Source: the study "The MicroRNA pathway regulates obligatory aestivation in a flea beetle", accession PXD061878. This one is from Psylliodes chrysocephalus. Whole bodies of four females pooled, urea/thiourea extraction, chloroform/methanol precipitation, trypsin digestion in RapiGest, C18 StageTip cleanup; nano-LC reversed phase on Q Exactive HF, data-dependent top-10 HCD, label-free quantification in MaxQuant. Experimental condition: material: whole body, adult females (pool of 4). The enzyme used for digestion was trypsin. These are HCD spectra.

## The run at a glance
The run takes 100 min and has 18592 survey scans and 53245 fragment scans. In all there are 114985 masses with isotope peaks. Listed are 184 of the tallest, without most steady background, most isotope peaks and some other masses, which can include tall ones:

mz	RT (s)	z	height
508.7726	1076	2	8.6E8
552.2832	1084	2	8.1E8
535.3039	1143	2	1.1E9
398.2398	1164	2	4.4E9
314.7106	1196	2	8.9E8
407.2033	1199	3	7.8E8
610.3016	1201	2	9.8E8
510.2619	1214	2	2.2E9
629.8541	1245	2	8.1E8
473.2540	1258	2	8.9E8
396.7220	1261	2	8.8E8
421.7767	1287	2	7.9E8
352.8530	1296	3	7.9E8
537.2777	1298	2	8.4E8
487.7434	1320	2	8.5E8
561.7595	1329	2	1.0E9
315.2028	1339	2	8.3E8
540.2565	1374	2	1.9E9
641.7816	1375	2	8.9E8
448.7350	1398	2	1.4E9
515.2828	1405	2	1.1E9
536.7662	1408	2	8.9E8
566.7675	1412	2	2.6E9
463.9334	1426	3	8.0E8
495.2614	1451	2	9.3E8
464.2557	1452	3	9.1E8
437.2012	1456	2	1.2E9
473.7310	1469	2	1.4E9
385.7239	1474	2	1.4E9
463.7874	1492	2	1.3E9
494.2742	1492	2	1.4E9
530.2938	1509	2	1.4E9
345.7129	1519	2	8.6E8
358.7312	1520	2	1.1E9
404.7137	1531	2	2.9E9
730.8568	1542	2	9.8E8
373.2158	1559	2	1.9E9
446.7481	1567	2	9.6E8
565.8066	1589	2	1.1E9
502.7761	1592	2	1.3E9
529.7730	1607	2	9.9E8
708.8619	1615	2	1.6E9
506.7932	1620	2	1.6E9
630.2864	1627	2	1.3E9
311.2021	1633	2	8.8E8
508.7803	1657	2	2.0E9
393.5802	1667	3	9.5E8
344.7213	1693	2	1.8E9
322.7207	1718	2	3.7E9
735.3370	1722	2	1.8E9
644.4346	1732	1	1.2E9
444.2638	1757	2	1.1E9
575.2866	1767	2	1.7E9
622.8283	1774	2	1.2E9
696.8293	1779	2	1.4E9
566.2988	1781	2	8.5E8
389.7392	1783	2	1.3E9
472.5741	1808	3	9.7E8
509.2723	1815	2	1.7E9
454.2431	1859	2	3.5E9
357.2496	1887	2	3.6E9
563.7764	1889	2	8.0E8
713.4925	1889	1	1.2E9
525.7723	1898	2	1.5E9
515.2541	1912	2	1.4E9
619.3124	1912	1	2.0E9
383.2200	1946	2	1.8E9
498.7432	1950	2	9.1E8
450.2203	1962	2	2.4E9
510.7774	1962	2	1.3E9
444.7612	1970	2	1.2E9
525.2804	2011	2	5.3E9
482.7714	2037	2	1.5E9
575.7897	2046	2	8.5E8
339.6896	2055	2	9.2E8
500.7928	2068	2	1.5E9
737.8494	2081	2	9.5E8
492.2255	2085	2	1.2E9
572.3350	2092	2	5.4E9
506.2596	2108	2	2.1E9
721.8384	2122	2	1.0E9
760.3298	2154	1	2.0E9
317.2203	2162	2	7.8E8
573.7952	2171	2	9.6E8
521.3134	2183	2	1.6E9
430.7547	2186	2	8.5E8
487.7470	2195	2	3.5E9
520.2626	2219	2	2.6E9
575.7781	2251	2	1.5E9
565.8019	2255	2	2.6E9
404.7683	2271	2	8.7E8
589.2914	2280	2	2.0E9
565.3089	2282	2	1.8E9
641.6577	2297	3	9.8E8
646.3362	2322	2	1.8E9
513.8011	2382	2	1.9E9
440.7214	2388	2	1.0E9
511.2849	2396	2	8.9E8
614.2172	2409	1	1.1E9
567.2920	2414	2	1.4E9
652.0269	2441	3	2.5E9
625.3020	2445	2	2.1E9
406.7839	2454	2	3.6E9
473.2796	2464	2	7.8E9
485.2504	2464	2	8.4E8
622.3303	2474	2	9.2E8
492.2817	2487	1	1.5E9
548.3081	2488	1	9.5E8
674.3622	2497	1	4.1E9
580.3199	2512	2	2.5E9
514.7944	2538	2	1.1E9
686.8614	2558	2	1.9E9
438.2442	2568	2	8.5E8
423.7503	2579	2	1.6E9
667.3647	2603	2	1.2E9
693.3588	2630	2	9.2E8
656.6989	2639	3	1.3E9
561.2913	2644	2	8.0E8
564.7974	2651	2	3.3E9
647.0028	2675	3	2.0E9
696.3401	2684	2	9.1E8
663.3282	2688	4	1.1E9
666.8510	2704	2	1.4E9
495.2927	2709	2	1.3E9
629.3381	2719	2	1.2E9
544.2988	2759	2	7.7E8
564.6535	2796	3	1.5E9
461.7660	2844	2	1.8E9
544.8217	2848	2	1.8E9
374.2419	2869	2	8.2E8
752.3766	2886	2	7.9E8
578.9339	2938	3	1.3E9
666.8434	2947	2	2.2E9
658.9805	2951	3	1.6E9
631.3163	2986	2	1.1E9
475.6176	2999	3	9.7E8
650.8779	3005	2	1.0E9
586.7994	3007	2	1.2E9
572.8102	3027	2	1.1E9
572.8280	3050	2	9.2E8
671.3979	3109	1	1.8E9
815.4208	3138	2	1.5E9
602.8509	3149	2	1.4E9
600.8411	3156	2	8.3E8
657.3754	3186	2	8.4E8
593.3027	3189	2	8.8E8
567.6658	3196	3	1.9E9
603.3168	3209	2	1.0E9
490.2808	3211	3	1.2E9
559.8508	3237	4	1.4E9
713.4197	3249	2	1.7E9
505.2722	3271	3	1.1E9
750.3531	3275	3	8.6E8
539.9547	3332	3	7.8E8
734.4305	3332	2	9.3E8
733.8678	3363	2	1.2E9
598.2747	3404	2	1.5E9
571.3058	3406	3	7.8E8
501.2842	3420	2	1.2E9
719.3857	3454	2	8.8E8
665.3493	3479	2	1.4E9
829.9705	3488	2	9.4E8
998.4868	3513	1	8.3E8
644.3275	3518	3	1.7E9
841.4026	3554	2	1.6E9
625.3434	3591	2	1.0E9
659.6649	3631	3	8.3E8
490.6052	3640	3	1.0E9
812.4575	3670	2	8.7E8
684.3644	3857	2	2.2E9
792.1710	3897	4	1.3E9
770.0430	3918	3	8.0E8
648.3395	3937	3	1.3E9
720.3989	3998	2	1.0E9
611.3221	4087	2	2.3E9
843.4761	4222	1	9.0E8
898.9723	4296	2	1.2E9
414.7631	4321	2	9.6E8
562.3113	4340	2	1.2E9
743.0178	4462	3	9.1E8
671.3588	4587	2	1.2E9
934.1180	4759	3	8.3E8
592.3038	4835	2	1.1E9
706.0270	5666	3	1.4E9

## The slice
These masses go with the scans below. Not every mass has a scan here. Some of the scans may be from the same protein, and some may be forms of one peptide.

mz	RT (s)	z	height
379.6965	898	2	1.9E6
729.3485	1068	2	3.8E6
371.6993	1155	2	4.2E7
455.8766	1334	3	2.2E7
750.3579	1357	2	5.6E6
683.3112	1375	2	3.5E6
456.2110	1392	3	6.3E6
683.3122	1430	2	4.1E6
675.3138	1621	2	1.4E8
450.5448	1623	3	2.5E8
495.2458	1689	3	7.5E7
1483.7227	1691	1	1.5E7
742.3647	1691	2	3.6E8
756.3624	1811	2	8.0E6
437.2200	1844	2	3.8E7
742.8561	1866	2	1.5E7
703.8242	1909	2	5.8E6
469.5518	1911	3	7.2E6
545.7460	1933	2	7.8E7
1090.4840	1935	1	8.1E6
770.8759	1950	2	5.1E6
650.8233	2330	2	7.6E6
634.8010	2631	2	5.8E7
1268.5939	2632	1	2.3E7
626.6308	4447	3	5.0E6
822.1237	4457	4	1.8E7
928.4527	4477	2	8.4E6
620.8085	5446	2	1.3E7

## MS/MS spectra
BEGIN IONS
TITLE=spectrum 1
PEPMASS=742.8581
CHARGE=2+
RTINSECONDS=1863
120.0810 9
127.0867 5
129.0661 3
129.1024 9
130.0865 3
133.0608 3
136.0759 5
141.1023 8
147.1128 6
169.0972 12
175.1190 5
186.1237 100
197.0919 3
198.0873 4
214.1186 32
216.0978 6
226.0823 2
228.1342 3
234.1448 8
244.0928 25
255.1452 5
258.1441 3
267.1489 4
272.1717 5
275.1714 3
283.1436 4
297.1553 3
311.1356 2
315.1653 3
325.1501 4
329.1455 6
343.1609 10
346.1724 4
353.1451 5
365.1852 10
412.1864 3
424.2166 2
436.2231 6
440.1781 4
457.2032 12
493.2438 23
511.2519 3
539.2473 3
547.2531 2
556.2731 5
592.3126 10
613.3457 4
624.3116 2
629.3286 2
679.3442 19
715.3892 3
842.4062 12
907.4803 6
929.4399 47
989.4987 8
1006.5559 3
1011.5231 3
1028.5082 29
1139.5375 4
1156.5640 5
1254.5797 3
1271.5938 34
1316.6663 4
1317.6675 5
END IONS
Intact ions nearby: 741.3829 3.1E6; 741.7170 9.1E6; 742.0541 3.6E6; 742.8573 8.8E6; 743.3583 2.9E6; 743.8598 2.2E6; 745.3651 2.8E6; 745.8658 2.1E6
Ranked matches:
#1 NVN[+0.9840]QVSYSVGAMSK: 99%
Peak identities:
129.0661 internal-GA
129.1024 y1-H2O
130.0865 y1-NH3
136.0759 imm. Y
147.1128 y1
186.1237 a2
197.0919 b2-NH3
214.1186 b2
216.0978 internal-N[+0.9840]Q-CO
228.1342 internal-QV
234.1448 y2
244.0928 internal-N[+0.9840]Q
297.1553 internal-QVS-H2O
311.1356 b3-H2O
315.1653 internal-QVS
329.1455 b3
343.1609 internal-VN[+0.9840]Q
365.1852 y3
436.2231 y4
440.1781 b4-NH3
457.2032 b4
493.2438 y5
539.2473 b5-NH3
556.2731 b5
592.3126 y6
679.3442 y7
842.4062 y8
929.4399 y9
1028.5082 y10
1139.5375 y11-NH3
1156.5640 y11
1271.5938 y12

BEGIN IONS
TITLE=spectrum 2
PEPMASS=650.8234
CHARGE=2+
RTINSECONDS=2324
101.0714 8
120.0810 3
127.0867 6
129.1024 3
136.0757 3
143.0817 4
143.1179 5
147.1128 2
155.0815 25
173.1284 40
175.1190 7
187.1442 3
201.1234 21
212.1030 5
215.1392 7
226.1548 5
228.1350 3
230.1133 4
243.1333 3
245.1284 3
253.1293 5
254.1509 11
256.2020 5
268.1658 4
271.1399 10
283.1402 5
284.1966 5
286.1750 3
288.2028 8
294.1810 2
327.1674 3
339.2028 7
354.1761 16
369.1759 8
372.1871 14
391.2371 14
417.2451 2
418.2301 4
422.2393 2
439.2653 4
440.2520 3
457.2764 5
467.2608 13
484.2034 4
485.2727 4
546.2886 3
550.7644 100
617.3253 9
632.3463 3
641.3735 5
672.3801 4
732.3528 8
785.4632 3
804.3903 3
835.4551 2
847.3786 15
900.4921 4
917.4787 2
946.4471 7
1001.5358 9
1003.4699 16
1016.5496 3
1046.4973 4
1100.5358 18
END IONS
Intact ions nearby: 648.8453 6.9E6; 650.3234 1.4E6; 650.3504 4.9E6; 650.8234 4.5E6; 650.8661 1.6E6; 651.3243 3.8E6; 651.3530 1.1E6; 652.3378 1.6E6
Ranked matches:
#1 SIPGVDDAEELR: 99%
Peak identities:
127.0867 internal-PG-CO
155.0815 internal-PG
173.1284 a2
175.1190 y1
201.1234 b2
215.1392 internal-EL-CO
243.1333 internal-EL
254.1509 internal-PGV
268.1658 internal-IPG
288.2028 y2
369.1759 internal-PGVD
417.2451 y3
484.2034 internal-PGVDD
546.2886 y4
550.7644 y10++
617.3253 y5
732.3528 y6
847.3786 y7
946.4471 y8
1003.4699 y9

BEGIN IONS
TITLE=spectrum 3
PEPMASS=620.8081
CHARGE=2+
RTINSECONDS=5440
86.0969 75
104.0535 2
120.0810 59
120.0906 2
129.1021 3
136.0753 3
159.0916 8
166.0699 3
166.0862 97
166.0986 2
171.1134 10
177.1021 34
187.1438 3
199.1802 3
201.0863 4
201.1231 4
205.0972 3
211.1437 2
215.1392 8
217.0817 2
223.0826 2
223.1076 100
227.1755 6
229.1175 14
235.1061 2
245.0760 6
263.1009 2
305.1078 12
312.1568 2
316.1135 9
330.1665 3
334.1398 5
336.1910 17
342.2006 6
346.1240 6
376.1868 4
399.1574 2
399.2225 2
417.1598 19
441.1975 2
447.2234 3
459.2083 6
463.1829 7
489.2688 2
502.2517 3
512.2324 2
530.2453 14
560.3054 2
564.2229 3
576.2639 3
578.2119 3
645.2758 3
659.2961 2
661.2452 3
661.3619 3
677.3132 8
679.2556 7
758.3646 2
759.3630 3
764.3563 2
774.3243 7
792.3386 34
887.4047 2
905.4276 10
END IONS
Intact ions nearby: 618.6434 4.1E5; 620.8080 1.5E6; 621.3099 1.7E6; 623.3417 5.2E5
Ranked matches:
#1 ITDEAFDILGF: 50%
#2 LTDEAFDILGF: 50%
The sequence fits with Ile and with Leu.
Peak identities (best match):
86.0969 imm. L/I
120.0810 imm. F
166.0862 y1
171.1134 internal-LG
187.1438 a2
199.1802 internal-IL-CO
201.0863 internal-EA
201.1231 internal-DI-CO
205.0972 y2-H2O
215.1392 b2
217.0817 internal-TD
223.1076 y2
227.1755 internal-IL
229.1175 internal-DI
235.1061 internal-FD-CO
245.0760 internal-DE
263.1009 internal-FD
312.1568 b3-H2O
316.1135 internal-DEA
330.1665 b3
334.1398 internal-AFD
336.1910 y3
342.2006 internal-DIL
346.1240 internal-TDE
376.1868 internal-FDI
399.2225 internal-DILG
417.1598 internal-TDEA
441.1975 b4-H2O
447.2234 internal-AFDI
459.2083 b4
463.1829 internal-DEAF
489.2688 internal-FDIL
502.2517 a5
512.2324 b5-H2O
530.2453 b5
677.3132 b6
774.3243 b7-H2O
792.3386 b7
905.4276 b8

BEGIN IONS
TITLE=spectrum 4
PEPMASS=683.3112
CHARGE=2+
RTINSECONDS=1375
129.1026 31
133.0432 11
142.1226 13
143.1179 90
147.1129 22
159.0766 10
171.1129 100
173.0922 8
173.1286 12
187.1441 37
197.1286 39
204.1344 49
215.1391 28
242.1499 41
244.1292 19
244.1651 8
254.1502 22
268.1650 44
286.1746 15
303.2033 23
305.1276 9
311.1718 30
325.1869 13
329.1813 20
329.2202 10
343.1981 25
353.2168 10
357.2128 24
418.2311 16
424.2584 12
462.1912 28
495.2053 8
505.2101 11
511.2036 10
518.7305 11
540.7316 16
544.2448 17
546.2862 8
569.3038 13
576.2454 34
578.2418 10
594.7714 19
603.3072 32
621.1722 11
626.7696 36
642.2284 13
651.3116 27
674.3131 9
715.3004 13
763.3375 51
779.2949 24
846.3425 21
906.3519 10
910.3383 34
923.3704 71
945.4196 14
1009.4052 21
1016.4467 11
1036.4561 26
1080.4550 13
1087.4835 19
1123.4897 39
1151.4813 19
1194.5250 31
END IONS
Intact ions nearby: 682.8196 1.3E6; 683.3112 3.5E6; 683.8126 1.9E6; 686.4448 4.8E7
Ranked matches:
#1 ITAAVMHM[+15.9949]GC[+57.0215]MK: 75%
#2 ITAAVMHMGC[+57.0215]M[+15.9949]K: 20%
The fragments leave the site open.
Peak identities (best match):
129.1026 y1-H2O
133.0432 imm. C(cam)
147.1129 y1
187.1441 a2
197.1286 b2-H2O
215.1391 b2
244.1292 internal-TAA
268.1650 b3-H2O
286.1746 b3
329.2202 a4
343.1981 internal-TAAV
357.2128 b4
495.2053 y4
505.2101 y8++
540.7316 y9++
544.2448 y10-CH4SO++
569.3038 b6-H2O
576.2454 y10++
578.2418 y5-CH4SO
594.7714 y11-CH4SO++
626.7696 y11++
651.3116 precursor-CH4SO++
674.3131 precursor-H2O++
715.3004 y6-CH4SO
779.2949 y6
846.3425 y7-CH4SO
910.3383 y7
1009.4052 y8
1016.4467 y9-CH4SO
1080.4550 y9
1087.4835 y10-CH4SO
1151.4813 y10
Likely co-fragmented peptide: AVASLC[+57.0215]C[+57.0215]GGADVGK, 2+, precursor 682.82. Ions: b2 171.1129, y2 204.1344, b3 242.1499, y3 303.2033, b4 329.1813, y4 418.2311, y6 546.2862, y7 603.3072, y8 763.3375, y9 923.3704, y10 1036.4561, y11 1123.4897, y12 1194.5250

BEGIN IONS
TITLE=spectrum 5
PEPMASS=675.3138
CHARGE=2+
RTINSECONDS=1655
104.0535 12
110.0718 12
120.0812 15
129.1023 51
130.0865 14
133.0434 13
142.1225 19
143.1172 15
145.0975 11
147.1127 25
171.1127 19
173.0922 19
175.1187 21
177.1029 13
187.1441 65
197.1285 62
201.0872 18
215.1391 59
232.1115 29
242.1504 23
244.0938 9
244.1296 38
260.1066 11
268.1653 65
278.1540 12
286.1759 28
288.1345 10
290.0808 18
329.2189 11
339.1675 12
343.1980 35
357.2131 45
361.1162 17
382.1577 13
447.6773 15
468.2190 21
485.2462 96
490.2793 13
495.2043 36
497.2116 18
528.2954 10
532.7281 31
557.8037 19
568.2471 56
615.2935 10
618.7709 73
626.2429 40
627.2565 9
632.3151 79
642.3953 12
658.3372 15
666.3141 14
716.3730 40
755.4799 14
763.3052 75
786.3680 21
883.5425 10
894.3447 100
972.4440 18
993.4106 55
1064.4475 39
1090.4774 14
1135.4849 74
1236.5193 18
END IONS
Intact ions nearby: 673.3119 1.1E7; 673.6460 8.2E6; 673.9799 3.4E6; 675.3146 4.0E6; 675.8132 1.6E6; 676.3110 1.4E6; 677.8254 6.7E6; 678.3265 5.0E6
Ranked matches:
#1 ITAAVMHMGC[+57.0215]MK: 99%
Peak identities:
104.0535 imm. M
110.0718 imm. H
129.1023 y1-H2O
130.0865 y1-NH3
133.0434 imm. C(cam)
143.1172 internal-AV-CO
145.0975 internal-TA-CO
147.1127 y1
171.1127 internal-AV
173.0922 internal-TA
187.1441 a2
197.1285 b2-H2O
215.1391 b2
242.1504 internal-AAV
244.1296 internal-TAA
268.1653 b3-H2O
278.1540 y2
286.1759 b3
329.2189 a4
343.1980 internal-TAAV
357.2131 b4
382.1577 y6++
447.6773 y7++
495.2043 y4
497.2116 y8++
532.7281 y9++
568.2471 y10++
618.7709 y11++
626.2429 y5
666.3141 precursor-H2O++
763.3052 y6
894.3447 y7
993.4106 y8
1064.4475 y9
1135.4849 y10

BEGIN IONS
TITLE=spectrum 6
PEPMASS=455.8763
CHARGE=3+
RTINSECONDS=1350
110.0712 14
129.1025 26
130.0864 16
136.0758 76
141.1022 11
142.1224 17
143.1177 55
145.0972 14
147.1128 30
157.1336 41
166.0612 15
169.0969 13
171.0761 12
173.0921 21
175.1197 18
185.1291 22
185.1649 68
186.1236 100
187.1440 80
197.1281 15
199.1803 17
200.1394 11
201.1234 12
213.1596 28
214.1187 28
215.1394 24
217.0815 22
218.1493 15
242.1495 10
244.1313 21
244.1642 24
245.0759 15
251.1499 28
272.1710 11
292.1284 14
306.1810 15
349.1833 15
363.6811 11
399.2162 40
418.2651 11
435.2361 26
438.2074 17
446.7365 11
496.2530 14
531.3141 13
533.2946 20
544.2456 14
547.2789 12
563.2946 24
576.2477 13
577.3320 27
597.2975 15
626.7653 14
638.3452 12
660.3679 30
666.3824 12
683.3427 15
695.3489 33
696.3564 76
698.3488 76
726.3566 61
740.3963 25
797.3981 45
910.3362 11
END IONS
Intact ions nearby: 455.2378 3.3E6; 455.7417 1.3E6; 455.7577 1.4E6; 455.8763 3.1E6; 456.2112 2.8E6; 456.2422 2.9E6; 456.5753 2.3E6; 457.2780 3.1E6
Ranked matches:
#1 ITAAVMHM[+15.9949]GC[+57.0215]MK: 50%
#2 ITAAVM[+15.9949]HMGC[+57.0215]MK: 20%
#3 ITAAVMHMGC[+57.0215]M[+15.9949]K: 20%
The fragments leave the site open.
Peak identities (best match):
110.0712 imm. H
129.1025 y1-H2O
130.0864 y1-NH3
147.1128 y1
187.1440 a2
197.1281 b2-H2O
215.1394 b2
544.2456 y10-CH4SO++
576.2477 y10++
626.7653 y11++
910.3362 y7

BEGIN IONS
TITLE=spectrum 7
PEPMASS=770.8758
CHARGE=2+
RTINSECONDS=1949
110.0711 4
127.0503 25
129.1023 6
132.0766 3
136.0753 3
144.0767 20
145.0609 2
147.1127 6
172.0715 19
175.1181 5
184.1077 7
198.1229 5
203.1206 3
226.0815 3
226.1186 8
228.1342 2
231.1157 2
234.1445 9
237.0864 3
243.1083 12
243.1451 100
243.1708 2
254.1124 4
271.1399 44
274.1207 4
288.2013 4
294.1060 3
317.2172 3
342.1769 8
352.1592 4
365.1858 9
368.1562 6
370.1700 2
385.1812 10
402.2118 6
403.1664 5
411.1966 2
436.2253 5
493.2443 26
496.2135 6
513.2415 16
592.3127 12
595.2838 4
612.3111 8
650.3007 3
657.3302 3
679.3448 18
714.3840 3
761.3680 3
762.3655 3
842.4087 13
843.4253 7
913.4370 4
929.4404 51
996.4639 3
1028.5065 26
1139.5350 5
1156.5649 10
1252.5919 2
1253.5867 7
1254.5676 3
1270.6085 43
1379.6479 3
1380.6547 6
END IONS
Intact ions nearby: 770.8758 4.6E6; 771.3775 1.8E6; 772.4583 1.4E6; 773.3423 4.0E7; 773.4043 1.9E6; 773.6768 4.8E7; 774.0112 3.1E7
Relative to scan 1, the neutral mass is about 56.04 Da heavier. The peaks in common include scan 1's y4, y5, y6, y7, y8, y9, y10 and y11. Moved by the same mass: that scan's b3 to 385.1812, b4 to 513.2415, b5 to 612.3111.
Ranked matches:
#1 [+57.0215]-NVNQVSYSVGAMSK: 50%
Peak identities:
129.1023 y1-H2O
136.0753 imm. Y
144.0767 a1
147.1127 y1
172.0715 b1
228.1342 internal-QV
234.1445 y2
243.1083 internal-NQ
243.1451 a2
254.1124 b2-NH3
271.1399 b2
342.1769 internal-VNQ
365.1858 y3
368.1562 b3-NH3
385.1812 b3
436.2253 y4
493.2443 y5
496.2135 b4-NH3
513.2415 b4
592.3127 y6
595.2838 b5-NH3
612.3111 b5
679.3448 y7
762.3655 precursor-NH3++
842.4087 y8
929.4404 y9
1028.5065 y10
1139.5350 y11-NH3
1156.5649 y11
1252.5919 y12-H2O
1253.5867 y12-NH3
1270.6085 y12

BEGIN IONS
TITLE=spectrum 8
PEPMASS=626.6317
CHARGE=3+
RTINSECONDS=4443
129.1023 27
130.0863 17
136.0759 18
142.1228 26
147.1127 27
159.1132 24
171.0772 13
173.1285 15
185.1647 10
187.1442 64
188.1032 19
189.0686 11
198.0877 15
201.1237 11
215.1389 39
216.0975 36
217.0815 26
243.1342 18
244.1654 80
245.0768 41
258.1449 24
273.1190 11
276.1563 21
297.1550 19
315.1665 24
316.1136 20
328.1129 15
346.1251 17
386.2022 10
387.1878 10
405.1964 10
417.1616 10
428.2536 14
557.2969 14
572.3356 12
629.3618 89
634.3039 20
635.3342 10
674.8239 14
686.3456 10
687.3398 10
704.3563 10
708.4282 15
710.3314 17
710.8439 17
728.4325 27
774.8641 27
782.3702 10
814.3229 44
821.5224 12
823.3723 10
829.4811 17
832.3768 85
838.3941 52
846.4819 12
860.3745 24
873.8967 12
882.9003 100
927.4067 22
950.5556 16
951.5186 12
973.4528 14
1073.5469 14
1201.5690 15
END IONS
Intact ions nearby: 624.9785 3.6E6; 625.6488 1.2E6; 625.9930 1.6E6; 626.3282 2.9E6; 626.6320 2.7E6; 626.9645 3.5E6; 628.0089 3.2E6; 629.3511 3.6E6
Ranked matches:
#1 ITDEAFDILGFTQEEK and a sodium ion in place of a proton (+21.982 Da), position not fixed by the fragments: 45%
#2 LTDEAFDILGFTQEEK with a sodium ion in place of a proton (+21.982 Da); the site is not settled: 45%
The sequence fits with Ile and with Leu.
Peak identities (best match):
129.1023 y1-H2O
130.0863 y1-NH3
147.1127 y1
187.1442 a2
215.1389 b2
217.0815 internal-TD
245.0768 internal-DE
258.1449 y2-H2O
276.1563 y2
316.1136 internal-DEA
328.1129 internal-TDE-H2O
346.1251 internal-TDE
387.1878 y3-H2O
405.1964 y3
417.1616 internal-TDEA
634.3039 y5
674.8239 y11++
774.8641 y13++
814.3229 b7
823.3723 y14-H2O++
832.3768 y14++
838.3941 y7
873.8967 y15-H2O++
882.9003 y15++
927.4067 b8
1201.5690 y10

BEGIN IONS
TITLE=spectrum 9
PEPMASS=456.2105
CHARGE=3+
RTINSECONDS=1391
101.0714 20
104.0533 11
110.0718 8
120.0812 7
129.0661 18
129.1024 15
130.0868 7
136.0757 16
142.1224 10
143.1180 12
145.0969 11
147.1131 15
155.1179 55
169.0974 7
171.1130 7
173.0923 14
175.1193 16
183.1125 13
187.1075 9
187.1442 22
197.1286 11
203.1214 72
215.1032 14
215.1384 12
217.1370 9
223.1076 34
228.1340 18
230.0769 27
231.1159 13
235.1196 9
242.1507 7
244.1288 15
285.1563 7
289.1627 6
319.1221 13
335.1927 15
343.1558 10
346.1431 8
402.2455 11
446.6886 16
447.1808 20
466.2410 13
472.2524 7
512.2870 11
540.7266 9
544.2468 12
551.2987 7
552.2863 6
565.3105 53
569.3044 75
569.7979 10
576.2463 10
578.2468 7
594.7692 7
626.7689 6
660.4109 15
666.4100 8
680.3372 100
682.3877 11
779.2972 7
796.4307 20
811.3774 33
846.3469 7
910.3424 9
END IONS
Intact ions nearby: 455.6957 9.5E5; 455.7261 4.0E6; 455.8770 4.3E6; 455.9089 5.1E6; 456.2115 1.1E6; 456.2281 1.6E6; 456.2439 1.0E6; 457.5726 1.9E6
Ranked matches:
#1 ITAAVMHM[+15.9949]GC[+57.0215]MK with an M+1 precursor: 60%
#2 ITAAVMHMGC[+57.0215]M[+15.9949]K with an M+1 precursor: 40%
The fragments leave the site open.
Peak identities (best match):
104.0533 imm. M
110.0718 imm. H
129.1024 y1-H2O
130.0868 y1-NH3
147.1131 y1
187.1442 a2
197.1286 b2-H2O
215.1384 b2
540.7266 y9++
544.2468 y10-CH4SO++
569.3044 b6-H2O
576.2463 y10++
578.2468 y5-CH4SO
594.7692 y11-CH4SO++
626.7689 y11++
779.2972 y6
846.3469 y7-CH4SO
910.3424 y7

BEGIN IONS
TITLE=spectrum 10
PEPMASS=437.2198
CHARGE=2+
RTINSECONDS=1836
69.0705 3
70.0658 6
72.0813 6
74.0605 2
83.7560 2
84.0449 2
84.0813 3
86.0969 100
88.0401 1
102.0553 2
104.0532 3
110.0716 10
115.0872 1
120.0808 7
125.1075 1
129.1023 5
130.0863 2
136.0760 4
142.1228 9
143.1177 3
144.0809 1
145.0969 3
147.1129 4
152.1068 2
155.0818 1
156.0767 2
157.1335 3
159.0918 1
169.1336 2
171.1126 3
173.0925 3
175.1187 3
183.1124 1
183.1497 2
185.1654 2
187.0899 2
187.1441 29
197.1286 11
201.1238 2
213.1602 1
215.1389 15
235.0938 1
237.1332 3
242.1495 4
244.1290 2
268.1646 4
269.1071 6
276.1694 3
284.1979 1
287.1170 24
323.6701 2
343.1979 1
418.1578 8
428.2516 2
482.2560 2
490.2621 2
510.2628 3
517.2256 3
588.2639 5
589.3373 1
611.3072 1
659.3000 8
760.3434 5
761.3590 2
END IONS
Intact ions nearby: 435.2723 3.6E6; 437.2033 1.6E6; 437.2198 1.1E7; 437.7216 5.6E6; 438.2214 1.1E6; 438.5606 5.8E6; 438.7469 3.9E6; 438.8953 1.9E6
Relative to scan 5, the neutral mass is about 476.19 Da lighter. Recurring here: that scan's b2. Moved by the same mass: that scan's y6 to 287.1170 (y2 here), y7 to 418.1578 (y3 here), y8 to 517.2256 (y4 here), y9 to 588.2639 (y5 here), y10 to 659.3000 (y6 here).
Ranked matches:
#1 ITAAVMHM: 99%
Peak identities:
72.0813 imm. V
74.0605 imm. T
86.0969 imm. L/I
104.0532 imm. M
110.0716 imm. H
143.1177 internal-AV-CO
145.0969 internal-TA-CO
155.0818 internal-TA-H2O
171.1126 internal-AV
173.0925 internal-TA
187.1441 a2
197.1286 b2-H2O
215.1389 b2
242.1495 internal-AAV
244.1290 internal-TAA
268.1646 b3-H2O
269.1071 y2-H2O
287.1170 y2
343.1979 internal-TAAV
418.1578 y3
517.2256 y4
588.2639 y5
659.3000 y6
760.3434 y7

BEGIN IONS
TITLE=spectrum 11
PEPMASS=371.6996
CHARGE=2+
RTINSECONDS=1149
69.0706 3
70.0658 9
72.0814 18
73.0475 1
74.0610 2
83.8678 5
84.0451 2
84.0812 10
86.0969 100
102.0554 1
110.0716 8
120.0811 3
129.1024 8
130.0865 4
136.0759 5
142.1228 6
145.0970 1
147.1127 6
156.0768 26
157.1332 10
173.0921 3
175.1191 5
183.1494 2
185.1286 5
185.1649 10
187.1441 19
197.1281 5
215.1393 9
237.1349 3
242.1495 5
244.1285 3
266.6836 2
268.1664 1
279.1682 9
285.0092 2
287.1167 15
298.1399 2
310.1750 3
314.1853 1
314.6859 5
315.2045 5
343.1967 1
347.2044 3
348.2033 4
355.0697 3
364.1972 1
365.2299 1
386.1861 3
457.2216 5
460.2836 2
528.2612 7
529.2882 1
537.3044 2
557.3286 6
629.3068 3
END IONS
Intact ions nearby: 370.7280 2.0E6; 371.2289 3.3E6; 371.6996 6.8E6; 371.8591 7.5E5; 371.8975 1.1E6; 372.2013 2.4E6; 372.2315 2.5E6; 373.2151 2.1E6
Relative to scan 10, the neutral mass is about 131.04 Da lighter. The peaks in common include scan 10's b2. Shifted by that mass: scan 10's y2 to 156.0768 (y1 here), y3 to 287.1167 (y2 here), y4 to 386.1861 (y3 here), y5 to 457.2216 (y4 here), y6 to 528.2612 (y5 here).
Ranked matches:
#1 ITAAVMH: 99%
Peak identities:
72.0814 imm. V
74.0610 imm. T
86.0969 imm. L/I
110.0716 imm. H
145.0970 internal-TA-CO
156.0768 y1
173.0921 internal-TA
187.1441 a2
197.1281 b2-H2O
215.1393 b2
242.1495 internal-AAV
244.1285 internal-TAA
268.1664 b3-H2O
287.1167 y2
343.1967 internal-TAAV
386.1861 y3
457.2216 y4
528.2612 y5
629.3068 y6

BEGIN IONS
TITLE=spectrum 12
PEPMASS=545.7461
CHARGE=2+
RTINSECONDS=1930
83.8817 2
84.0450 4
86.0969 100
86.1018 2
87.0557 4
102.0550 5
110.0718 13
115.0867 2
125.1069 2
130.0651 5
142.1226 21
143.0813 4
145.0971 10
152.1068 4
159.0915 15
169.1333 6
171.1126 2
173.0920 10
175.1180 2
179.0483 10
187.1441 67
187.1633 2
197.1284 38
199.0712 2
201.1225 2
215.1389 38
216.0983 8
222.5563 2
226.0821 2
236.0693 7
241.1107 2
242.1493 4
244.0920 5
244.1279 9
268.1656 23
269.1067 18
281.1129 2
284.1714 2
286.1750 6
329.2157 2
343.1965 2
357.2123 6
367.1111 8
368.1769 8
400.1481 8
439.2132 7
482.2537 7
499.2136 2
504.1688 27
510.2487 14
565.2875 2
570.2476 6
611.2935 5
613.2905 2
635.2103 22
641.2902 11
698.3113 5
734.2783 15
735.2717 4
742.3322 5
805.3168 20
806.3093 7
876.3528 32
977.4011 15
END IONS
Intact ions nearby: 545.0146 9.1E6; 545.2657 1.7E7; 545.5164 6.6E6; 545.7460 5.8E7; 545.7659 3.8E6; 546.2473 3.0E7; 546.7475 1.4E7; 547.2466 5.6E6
Relative to scan 10, this peptide measures about 217.05 Da heavier. The peaks in common include scan 10's b2. Shifted by that mass: scan 10's y2 to 504.1688 (y4 here), y3 to 635.2103 (y5 here), y4 to 734.2783 (y6 here), y5 to 805.3168 (y7 here), y6 to 876.3528 (y8 here).
Ranked matches:
#1 ITAAVMHMGC[+57.0215]: 99%
Peak identities:
86.0969 imm. L/I
110.0718 imm. H
115.0867 internal-AA-CO
143.0813 internal-AA
145.0971 internal-TA-CO
171.1126 internal-AV
173.0920 internal-TA
179.0483 y1
187.1441 a2
197.1284 b2-H2O
215.1389 b2
236.0693 y2
241.1107 internal-MH-CO
242.1493 internal-AAV
244.1279 internal-TAA
268.1656 b3-H2O
269.1067 internal-MH
286.1750 b3
329.2157 a4
343.1965 internal-TAAV
357.2123 b4
367.1111 y3
368.1769 internal-VMH
400.1481 internal-MHM
439.2132 internal-AVMH
499.2136 internal-VMHM
504.1688 y4
635.2103 y5
734.2783 y6
805.3168 y7
876.3528 y8
977.4011 y9

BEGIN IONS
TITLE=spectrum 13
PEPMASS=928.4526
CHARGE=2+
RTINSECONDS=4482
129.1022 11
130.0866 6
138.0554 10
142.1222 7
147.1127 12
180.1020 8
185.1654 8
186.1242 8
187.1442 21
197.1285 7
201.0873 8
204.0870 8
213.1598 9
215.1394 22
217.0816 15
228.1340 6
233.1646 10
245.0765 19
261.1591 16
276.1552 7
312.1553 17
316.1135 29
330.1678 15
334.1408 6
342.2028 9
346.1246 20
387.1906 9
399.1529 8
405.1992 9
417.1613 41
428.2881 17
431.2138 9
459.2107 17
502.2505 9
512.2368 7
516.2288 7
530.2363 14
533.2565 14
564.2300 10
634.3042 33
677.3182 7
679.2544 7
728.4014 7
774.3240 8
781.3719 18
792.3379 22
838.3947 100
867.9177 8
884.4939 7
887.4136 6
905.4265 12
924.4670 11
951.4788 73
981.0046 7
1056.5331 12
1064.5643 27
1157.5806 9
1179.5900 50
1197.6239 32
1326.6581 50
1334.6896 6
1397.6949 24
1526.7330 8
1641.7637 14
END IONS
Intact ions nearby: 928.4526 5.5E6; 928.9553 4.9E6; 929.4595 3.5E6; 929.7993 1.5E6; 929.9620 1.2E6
Ranked matches:
#1 ITDEAFDILGFTQEEK: 50%
#2 LTDEAFDILGFTQEEK: 50%
The sequence fits with Ile and with Leu.
Peak identities (best match):
129.1022 y1-H2O
130.0866 y1-NH3
147.1127 y1
187.1442 a2
197.1285 b2-H2O
201.0873 internal-EA
215.1394 b2
217.0816 internal-TD
245.0765 internal-DE
276.1552 y2
312.1553 b3-H2O
316.1135 internal-DEA
330.1678 b3
334.1408 internal-AFD
342.2028 internal-DIL
346.1246 internal-TDE
387.1906 y3-H2O
405.1992 y3
417.1613 internal-TDEA
431.2138 a4
459.2107 b4
512.2368 b5-H2O
516.2288 y4-NH3
533.2565 y4
634.3042 y5
677.3182 b6
774.3240 b7-H2O
781.3719 y6
792.3379 b7
838.3947 y7
887.4136 b8-H2O
905.4265 b8
951.4788 y8
1064.5643 y9
1179.5900 y10
1326.6581 y11
1397.6949 y12
1526.7330 y13
1641.7637 y14

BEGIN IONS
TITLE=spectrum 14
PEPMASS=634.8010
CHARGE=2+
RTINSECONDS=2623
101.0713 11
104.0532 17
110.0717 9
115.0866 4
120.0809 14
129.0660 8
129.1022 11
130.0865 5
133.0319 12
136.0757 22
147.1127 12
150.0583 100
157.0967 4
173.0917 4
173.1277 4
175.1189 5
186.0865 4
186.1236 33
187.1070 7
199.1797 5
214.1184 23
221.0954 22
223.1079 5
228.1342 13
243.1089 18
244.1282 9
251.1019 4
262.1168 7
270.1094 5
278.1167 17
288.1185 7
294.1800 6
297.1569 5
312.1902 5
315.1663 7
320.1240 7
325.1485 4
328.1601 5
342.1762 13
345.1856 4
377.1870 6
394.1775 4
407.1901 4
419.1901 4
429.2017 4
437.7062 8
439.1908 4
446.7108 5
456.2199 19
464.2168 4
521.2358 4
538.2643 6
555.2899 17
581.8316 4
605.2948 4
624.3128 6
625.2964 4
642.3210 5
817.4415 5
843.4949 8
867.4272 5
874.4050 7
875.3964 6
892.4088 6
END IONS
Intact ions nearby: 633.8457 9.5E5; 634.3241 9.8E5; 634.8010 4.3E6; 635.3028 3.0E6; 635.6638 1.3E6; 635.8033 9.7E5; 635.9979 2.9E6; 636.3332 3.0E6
Ranked matches:
#1 NVNQVSYSVGAM: 99%
Peak identities:
101.0713 imm. Q
104.0532 imm. M
129.0660 internal-GA
129.1022 internal-VG-CO
136.0757 imm. Y
150.0583 y1
157.0967 internal-VG
186.1236 a2
187.1070 internal-VS
214.1184 b2
221.0954 y2
223.1079 internal-SY-CO
228.1342 internal-QV
243.1089 internal-NQ
244.1282 internal-SVG
251.1019 internal-SY
278.1167 y3
297.1569 internal-QVS-H2O
315.1663 internal-QVS
328.1601 b3
342.1762 internal-VNQ
377.1870 y4
407.1901 internal-YSVG
439.1908 b4-NH3
456.2199 b4
464.2168 y5
538.2643 b5-NH3
555.2899 b5
624.3128 b6-H2O
625.2964 b6-NH3
642.3210 b6
874.4050 b8-H2O
875.3964 b8-NH3
892.4088 b8

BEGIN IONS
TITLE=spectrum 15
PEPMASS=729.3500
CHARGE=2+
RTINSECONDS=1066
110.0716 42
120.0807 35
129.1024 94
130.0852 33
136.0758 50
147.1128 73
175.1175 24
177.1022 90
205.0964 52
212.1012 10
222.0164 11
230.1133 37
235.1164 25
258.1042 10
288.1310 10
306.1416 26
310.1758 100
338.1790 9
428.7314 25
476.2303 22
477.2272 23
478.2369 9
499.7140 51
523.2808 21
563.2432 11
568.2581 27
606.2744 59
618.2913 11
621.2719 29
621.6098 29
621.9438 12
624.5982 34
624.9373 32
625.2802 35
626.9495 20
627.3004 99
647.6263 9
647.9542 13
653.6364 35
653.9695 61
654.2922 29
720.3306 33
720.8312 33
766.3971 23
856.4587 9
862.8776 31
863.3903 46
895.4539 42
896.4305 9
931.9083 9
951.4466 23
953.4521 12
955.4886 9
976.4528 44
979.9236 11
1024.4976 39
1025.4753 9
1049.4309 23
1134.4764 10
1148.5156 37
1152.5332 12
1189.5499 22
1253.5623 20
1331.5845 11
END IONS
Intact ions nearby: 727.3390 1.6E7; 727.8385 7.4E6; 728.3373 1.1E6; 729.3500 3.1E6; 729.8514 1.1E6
Ranked matches:
#1 GFTQEEKDNVYK: 99%
Peak identities:
120.0807 imm. F
129.1024 y1-H2O
130.0852 y1-NH3
136.0758 imm. Y
147.1128 y1
177.1022 a2
205.0964 b2
212.1012 internal-TQ-H2O
230.1133 internal-TQ
288.1310 b3-H2O
306.1416 b3
310.1758 y2
523.2808 y4
563.2432 b5
568.2581 y9-NH3++
618.2913 y10-H2O++
627.3004 y10++
720.3306 precursor-H2O++
720.8312 precursor-NH3++
766.3971 y6
895.4539 y7
1024.4976 y8
1049.4309 b9
1148.5156 b10
1152.5332 y9

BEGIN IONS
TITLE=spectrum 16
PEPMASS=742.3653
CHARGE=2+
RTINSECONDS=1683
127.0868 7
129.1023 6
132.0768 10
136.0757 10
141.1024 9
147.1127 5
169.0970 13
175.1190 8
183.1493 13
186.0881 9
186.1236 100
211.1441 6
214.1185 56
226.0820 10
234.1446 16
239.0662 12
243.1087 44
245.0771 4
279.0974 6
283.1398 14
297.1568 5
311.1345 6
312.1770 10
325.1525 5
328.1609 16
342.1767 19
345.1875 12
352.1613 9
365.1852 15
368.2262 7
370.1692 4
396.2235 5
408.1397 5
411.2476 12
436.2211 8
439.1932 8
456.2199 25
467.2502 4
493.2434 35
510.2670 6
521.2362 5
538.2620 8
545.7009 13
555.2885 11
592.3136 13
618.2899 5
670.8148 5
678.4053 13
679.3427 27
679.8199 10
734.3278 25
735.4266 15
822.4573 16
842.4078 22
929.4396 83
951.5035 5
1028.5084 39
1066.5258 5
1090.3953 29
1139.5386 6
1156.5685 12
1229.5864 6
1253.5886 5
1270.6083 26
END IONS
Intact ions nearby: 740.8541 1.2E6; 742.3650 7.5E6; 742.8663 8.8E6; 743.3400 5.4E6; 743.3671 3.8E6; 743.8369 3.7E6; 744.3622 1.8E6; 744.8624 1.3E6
Compared with scan 1, the neutral mass is about 0.99 Da lighter. Shared peaks include that scan's y4, y5, y6, y7, y8, y9, y10 and y11. Moved by the same mass: that scan's b3 to 328.1609, b4 to 456.2199, b5 to 555.2885, y12 to 1270.6083.
Ranked matches:
#1 NVNQVSYSVGAMSK: 99%
Peak identities:
129.1023 y1-H2O
136.0757 imm. Y
147.1127 y1
186.1236 a2
214.1185 b2
234.1446 y2
243.1087 internal-NQ
311.1345 b3-NH3
328.1609 b3
342.1767 internal-VNQ
365.1852 y3
436.2211 y4
439.1932 b4-NH3
456.2199 b4
493.2434 y5
538.2620 b5-NH3
555.2885 b5
592.3136 y6
679.3427 y7
842.4078 y8
929.4396 y9
1028.5084 y10
1139.5386 y11-NH3
1156.5685 y11
1253.5886 y12-NH3
1270.6083 y12

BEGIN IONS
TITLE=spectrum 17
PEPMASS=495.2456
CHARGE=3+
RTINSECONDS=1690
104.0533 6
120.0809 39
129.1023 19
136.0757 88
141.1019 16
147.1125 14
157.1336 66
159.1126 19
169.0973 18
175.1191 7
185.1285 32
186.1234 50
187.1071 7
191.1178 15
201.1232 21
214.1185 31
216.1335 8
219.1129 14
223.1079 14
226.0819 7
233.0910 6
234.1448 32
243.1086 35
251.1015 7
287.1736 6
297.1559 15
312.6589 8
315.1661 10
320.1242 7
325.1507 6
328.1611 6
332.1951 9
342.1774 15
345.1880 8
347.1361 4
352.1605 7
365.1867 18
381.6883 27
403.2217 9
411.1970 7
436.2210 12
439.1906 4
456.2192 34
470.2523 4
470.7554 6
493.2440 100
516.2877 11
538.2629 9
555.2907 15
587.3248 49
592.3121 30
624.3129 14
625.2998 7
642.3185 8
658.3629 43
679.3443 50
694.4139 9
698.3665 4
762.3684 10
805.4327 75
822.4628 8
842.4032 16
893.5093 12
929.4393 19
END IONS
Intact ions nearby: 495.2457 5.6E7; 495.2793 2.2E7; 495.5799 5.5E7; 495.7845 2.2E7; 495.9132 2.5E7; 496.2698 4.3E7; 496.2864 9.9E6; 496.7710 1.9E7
The same neutral mass as scan 16, at another charge and at about the same time. Recurring here: that scan's y2, y3, y4, y5, y6, y7, y8 and y9.
Ranked matches:
#1 NVNQVSYSVGAMSK: 99%
Peak identities:
104.0533 imm. M
129.1023 y1-H2O
136.0757 imm. Y
147.1125 y1
159.1126 internal-VS-CO
169.0973 internal-VS-H2O
186.1234 a2
187.1071 internal-VS
214.1185 b2
216.1335 y2-H2O
223.1079 internal-SY-CO
233.0910 internal-SY-H2O
234.1448 y2
243.1086 internal-NQ
251.1015 internal-SY
297.1559 internal-QVS-H2O
315.1661 internal-QVS
328.1611 b3
342.1774 internal-VNQ
347.1361 internal-GAMS
365.1867 y3
436.2210 y4
439.1906 b4-NH3
456.2192 b4
493.2440 y5
538.2629 b5-NH3
555.2907 b5
592.3121 y6
624.3129 b6-H2O
625.2998 b6-NH3
642.3185 b6
679.3443 y7
842.4032 y8
929.4393 y9
Likely co-fragmented peptide: AIFAANNIR, 2+, precursor 495.28. Ions: y1 175.1191, b2 185.1285, b3 332.1951, y4 516.2877, y5 587.3248, y6 658.3629, y7 805.4327

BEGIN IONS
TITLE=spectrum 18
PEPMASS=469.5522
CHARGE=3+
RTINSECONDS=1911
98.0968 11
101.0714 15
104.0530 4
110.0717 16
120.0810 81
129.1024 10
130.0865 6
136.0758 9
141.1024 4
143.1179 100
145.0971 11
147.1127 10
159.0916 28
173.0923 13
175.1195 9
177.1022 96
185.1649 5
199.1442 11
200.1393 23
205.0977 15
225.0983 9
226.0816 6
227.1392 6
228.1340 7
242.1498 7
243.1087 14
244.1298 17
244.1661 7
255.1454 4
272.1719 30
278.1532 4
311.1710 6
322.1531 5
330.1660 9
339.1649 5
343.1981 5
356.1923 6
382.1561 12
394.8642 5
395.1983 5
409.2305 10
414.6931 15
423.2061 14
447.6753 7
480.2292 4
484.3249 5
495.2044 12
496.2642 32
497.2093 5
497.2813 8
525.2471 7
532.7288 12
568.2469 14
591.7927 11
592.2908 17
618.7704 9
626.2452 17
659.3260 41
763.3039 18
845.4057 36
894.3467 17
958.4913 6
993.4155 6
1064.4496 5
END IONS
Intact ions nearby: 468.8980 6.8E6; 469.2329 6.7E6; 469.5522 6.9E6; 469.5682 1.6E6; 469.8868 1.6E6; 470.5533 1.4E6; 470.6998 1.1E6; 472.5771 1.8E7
Against scan 5, this peptide measures about 57.02 Da heavier. The peaks in common include scan 5's y7, y7++, y8, y8++, y9, y9++, y10++ and y11++. Moved by the same mass: that scan's b3 to 343.1981.
Ranked matches:
#1 [+57.0215]-ITAAVMHMGC[+57.0215]MK: 85%
Peak identities:
104.0530 imm. M
110.0717 imm. H
129.1024 y1-H2O
130.0865 y1-NH3
143.1179 a1
147.1127 y1
242.1498 internal-AAV
244.1298 internal-TAA
244.1661 a2
278.1532 y2
343.1981 b3
382.1561 y6++
447.6753 y7++
495.2044 y4
497.2093 y8++
532.7288 y9++
568.2469 y10++
618.7704 y11++
626.2452 y5
763.3039 y6
894.3467 y7
993.4155 y8
1064.4496 y9

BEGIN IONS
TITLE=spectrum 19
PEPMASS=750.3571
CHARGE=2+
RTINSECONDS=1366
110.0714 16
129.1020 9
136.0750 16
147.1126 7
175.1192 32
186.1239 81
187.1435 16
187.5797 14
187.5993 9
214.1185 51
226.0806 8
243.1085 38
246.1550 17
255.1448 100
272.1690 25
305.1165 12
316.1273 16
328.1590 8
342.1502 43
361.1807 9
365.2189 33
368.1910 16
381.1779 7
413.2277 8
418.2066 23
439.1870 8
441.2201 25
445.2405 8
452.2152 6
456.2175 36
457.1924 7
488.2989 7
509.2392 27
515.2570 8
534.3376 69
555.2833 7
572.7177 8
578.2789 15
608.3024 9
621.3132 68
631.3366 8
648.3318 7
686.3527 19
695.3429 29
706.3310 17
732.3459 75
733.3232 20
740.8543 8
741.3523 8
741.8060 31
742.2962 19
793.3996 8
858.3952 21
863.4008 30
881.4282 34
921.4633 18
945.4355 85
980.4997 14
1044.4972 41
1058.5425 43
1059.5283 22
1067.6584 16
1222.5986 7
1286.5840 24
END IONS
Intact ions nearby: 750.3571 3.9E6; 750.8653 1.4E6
Relative to scan 16, this peptide measures about 15.98 Da heavier. The peaks in common include scan 16's b2, b3, b4, b5 and y1. Shifted by that mass: scan 16's y3 to 381.1779, y4 to 452.2152, y5 to 509.2392, y6 to 608.3024, y7 to 695.3429.
Ranked matches:
#1 NVNQVSYSVGAM[+15.9949]SK: 90%
Peak identities:
129.1020 y1-H2O
136.0750 imm. Y
147.1126 y1
186.1239 a2
214.1185 b2
328.1590 b3
381.1779 y3
439.1870 b4-NH3
445.2405 y5-CH4SO
452.2152 y4
456.2175 b4
509.2392 y5
555.2833 b5
578.2789 y11-NH3++
608.3024 y6
631.3366 y7-CH4SO
695.3429 y7
741.3523 precursor-H2O++
858.3952 y8
881.4282 y9-CH4SO
945.4355 y9
980.4997 y10-CH4SO
1044.4972 y10
1222.5986 y12-CH4SO
1286.5840 y12

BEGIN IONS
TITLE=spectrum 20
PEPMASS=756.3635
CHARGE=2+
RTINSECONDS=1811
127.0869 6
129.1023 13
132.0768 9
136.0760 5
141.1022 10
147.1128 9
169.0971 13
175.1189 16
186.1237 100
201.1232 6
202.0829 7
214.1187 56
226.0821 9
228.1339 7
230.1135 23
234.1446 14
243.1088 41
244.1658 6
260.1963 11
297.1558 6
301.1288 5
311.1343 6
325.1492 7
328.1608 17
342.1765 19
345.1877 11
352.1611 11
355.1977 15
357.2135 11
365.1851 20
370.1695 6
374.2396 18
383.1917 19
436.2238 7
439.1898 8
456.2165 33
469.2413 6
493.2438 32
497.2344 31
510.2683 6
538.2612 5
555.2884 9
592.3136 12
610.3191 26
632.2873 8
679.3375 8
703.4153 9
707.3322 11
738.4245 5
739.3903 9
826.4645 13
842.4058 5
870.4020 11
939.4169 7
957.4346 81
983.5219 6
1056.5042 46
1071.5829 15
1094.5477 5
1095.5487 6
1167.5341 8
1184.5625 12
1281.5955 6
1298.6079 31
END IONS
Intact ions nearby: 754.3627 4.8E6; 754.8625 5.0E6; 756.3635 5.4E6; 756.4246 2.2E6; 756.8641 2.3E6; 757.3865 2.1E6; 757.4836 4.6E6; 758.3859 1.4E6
Ranked matches:
#1 NVNQVSYS[+27.9949]VGAMSK: 50%
#2 NVNQVS[+27.9949]YSVGAMSK: 40%
The fragments leave the site open.
Peak identities (best match):
129.1023 y1-H2O
136.0760 imm. Y
147.1128 y1
186.1237 a2
214.1187 b2
228.1339 internal-QV
234.1446 y2
243.1088 internal-NQ
311.1343 b3-NH3
328.1608 b3
342.1765 internal-VNQ
365.1851 y3
436.2238 y4
439.1898 b4-NH3
456.2165 b4
493.2438 y5
538.2612 b5-NH3
555.2884 b5
592.3136 y6
707.3322 y7
870.4020 y8
939.4169 y9-H2O
957.4346 y9
1056.5042 y10
1167.5341 y11-NH3
1184.5625 y11
1298.6079 y12

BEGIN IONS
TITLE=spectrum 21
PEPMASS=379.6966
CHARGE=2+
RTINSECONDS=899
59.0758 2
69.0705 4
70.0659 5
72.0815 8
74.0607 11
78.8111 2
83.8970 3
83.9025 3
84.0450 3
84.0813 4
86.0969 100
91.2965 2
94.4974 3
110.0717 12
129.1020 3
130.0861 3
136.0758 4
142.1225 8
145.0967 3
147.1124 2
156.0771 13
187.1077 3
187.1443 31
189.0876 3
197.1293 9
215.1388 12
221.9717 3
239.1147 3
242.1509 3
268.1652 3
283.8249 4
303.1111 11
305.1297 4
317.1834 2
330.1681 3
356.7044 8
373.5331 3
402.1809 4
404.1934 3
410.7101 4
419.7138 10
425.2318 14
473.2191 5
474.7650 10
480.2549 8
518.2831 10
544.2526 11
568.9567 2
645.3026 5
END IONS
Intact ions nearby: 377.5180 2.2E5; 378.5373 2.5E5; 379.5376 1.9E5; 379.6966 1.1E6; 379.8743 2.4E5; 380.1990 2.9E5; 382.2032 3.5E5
Against scan 11, the neutral mass is about 15.99 Da heavier. Recurring here: scan 11's b2 and y1. Moved by the same mass: scan 11's y2 to 303.1111, y3 to 402.1809, y4 to 473.2191, y5 to 544.2526, y6 to 645.3026.
Ranked matches:
#1 ITAAVM[+15.9949]H: 99%
Peak identities:
72.0815 imm. V
74.0607 imm. T
86.0969 imm. L/I
110.0717 imm. H
156.0771 y1
187.1443 a2
197.1293 b2-H2O
215.1388 b2
239.1147 y2-CH4SO
242.1509 internal-AAV
268.1652 b3-H2O
303.1111 y2
402.1809 y3
473.2191 y4
480.2549 y5-CH4SO
544.2526 y5
645.3026 y6

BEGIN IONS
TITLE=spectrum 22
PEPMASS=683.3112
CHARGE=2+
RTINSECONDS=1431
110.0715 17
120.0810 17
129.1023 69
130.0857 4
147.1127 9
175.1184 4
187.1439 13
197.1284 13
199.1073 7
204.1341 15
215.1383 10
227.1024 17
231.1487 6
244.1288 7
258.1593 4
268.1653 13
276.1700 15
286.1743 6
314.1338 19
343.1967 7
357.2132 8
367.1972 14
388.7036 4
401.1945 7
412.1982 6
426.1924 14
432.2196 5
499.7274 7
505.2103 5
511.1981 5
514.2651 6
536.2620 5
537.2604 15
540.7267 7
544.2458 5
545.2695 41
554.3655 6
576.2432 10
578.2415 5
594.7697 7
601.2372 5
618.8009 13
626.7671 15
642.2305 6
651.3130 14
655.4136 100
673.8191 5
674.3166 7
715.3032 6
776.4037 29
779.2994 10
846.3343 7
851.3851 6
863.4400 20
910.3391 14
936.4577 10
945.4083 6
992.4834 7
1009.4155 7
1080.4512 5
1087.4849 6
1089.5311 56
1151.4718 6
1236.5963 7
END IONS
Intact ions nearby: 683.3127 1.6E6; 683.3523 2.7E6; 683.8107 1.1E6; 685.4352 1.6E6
Against scan 5, this peptide measures about 15.99 Da heavier. The peaks in common include that scan's b2, b3, b4 and y1. Moved by the same mass: scan 5's y4 to 511.1981, y5 to 642.2305, y6 to 779.2994, y7 to 910.3391, y8 to 1009.4155.
Ranked matches:
#1 ITAAVMHMGC[+57.0215]M[+15.9949]K: 90%
#2 ITAAVMHM[+15.9949]GC[+57.0215]MK: 5%
The fragments leave the site open.
Peak identities (best match):
110.0715 imm. H
129.1023 y1-H2O
130.0857 y1-NH3
147.1127 y1
187.1439 a2
197.1284 b2-H2O
215.1383 b2
244.1288 internal-TAA
268.1653 b3-H2O
286.1743 b3
343.1967 internal-TAAV
357.2132 b4
505.2103 y8++
511.1981 y4
540.7267 y9++
544.2458 y10-CH4SO++
576.2432 y10++
578.2415 y5-CH4SO
594.7697 y11-CH4SO++
626.7671 y11++
642.2305 y5
651.3130 precursor-CH4SO++
715.3032 y6-CH4SO
779.2994 y6
910.3391 y7
945.4083 y8-CH4SO
1009.4155 y8
1080.4512 y9
1087.4849 y10-CH4SO
1151.4718 y10

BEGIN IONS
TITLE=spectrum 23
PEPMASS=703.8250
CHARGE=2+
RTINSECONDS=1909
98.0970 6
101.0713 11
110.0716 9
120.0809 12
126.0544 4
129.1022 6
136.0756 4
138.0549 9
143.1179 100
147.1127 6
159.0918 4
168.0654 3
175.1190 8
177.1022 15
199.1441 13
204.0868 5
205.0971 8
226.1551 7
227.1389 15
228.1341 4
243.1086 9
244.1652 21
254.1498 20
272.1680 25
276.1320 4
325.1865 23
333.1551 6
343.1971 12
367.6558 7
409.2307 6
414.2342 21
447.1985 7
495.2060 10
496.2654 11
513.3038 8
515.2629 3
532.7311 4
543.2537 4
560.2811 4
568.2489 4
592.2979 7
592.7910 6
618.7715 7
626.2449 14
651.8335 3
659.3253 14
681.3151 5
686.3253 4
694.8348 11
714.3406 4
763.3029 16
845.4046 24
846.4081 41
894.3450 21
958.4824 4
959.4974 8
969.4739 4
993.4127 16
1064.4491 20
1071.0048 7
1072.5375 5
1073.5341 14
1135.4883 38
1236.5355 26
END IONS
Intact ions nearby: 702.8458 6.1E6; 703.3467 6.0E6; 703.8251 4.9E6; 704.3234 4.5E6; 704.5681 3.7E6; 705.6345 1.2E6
Same neutral mass as scan 18, at another charge and at about the same time. The peaks in common include that scan's y5, y6, y7, y8, y9, y9++, y10++ and y11++.
Ranked matches:
#1 [+57.0215]-ITAAVMHMGC[+57.0215]MK: 85%
Peak identities:
110.0716 imm. H
129.1022 y1-H2O
143.1179 a1
147.1127 y1
244.1652 a2
254.1498 b2-H2O
325.1865 b3-H2O
343.1971 b3
414.2342 b4
495.2060 y4
513.3038 b5
532.7311 y9++
568.2489 y10++
618.7715 y11++
626.2449 y5
763.3029 y6
894.3450 y7
993.4127 y8
1064.4491 y9
1135.4883 y10
1236.5355 y11

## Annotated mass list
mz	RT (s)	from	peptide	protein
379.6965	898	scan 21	ITAAVM[+15.9949]H	Myosin heavy chain, muscle (A0A9P0CBR1)
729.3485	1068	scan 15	GFTQEEKDNVYK	Myosin heavy chain, muscle (A0A9P0CBR1)
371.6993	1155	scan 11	ITAAVMH	Myosin heavy chain, muscle (A0A9P0CBR1)
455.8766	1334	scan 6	ITAAVMHM[+15.9949]GC[+57.0215]MK (site uncertain)	Myosin heavy chain, muscle (A0A9P0CBR1)
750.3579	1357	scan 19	NVNQVSYSVGAM[+15.9949]SK	Myosin heavy chain, muscle (A0A9P0CBR1)
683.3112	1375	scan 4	ITAAVMHM[+15.9949]GC[+57.0215]MK (site uncertain)	Myosin heavy chain, muscle (A0A9P0CBR1)
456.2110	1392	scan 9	ITAAVMHM[+15.9949]GC[+57.0215]MK with an M+1 precursor (site uncertain)	Myosin heavy chain, muscle (A0A9P0CBR1)
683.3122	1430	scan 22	ITAAVMHMGC[+57.0215]M[+15.9949]K (site uncertain)	Myosin heavy chain, muscle (A0A9P0CBR1)
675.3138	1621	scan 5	ITAAVMHMGC[+57.0215]MK	Myosin heavy chain, muscle (A0A9P0CBR1)
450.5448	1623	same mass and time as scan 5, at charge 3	ITAAVMHMGC[+57.0215]MK	Myosin heavy chain, muscle (A0A9P0CBR1)
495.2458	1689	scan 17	NVNQVSYSVGAMSK	Myosin heavy chain, muscle (A0A9P0CBR1)
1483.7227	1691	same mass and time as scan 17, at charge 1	NVNQVSYSVGAMSK	Myosin heavy chain, muscle (A0A9P0CBR1)
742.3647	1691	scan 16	NVNQVSYSVGAMSK	Myosin heavy chain, muscle (A0A9P0CBR1)
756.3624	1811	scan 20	NVNQVSYS[+27.9949]VGAMSK (site uncertain)	Myosin heavy chain, muscle (A0A9P0CBR1)
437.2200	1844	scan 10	ITAAVMHM	Myosin heavy chain, muscle (A0A9P0CBR1)
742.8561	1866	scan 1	NVN[+0.9840]QVSYSVGAMSK	Myosin heavy chain, muscle (A0A9P0CBR1)
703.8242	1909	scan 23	[+57.0215]-ITAAVMHMGC[+57.0215]MK	Myosin heavy chain, muscle (A0A9P0CBR1)
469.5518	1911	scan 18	[+57.0215]-ITAAVMHMGC[+57.0215]MK	Myosin heavy chain, muscle (A0A9P0CBR1)
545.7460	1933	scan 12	ITAAVMHMGC[+57.0215]	Myosin heavy chain, muscle (A0A9P0CBR1)
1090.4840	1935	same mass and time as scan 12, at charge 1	ITAAVMHMGC[+57.0215]	Myosin heavy chain, muscle (A0A9P0CBR1)
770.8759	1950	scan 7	[+57.0215]-NVNQVSYSVGAMSK (uncertain)	Myosin heavy chain, muscle (A0A9P0CBR1), if the peptide is right
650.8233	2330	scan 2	SIPGVDDAEELR	Myosin heavy chain, muscle (A0A9P0CBR1)
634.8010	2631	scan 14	NVNQVSYSVGAM	Myosin heavy chain, muscle (A0A9P0CBR1)
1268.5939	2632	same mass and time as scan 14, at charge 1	NVNQVSYSVGAM	Myosin heavy chain, muscle (A0A9P0CBR1)
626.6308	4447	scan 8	ITDEAFDILGFTQEEK + a sodium ion in place of a proton (+21.982 Da) (site open) (I or L uncertain)	Myosin heavy chain, muscle (A0A9P0CBR1)
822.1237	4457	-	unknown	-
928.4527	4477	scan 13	ITDEAFDILGFTQEEK (I or L uncertain)	Myosin heavy chain, muscle (A0A9P0CBR1)
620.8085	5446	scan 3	ITDEAFDILGF (I or L uncertain)	Myosin heavy chain, muscle (A0A9P0CBR1)

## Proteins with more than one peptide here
- Scans 1, 2, 3, 4, 5, 6, 8, 9, 10, 11, 12, 13, 14, 15, 16, 17, 18, 19, 20, 21, 22 and 23: 10 peptides of Myosin heavy chain, muscle (PSYICH_LOCUS1747, A0A9P0CBR1). These scans cover residues 318-362 and 415-428 of its 1962 residues. Scan 7 may belong here too.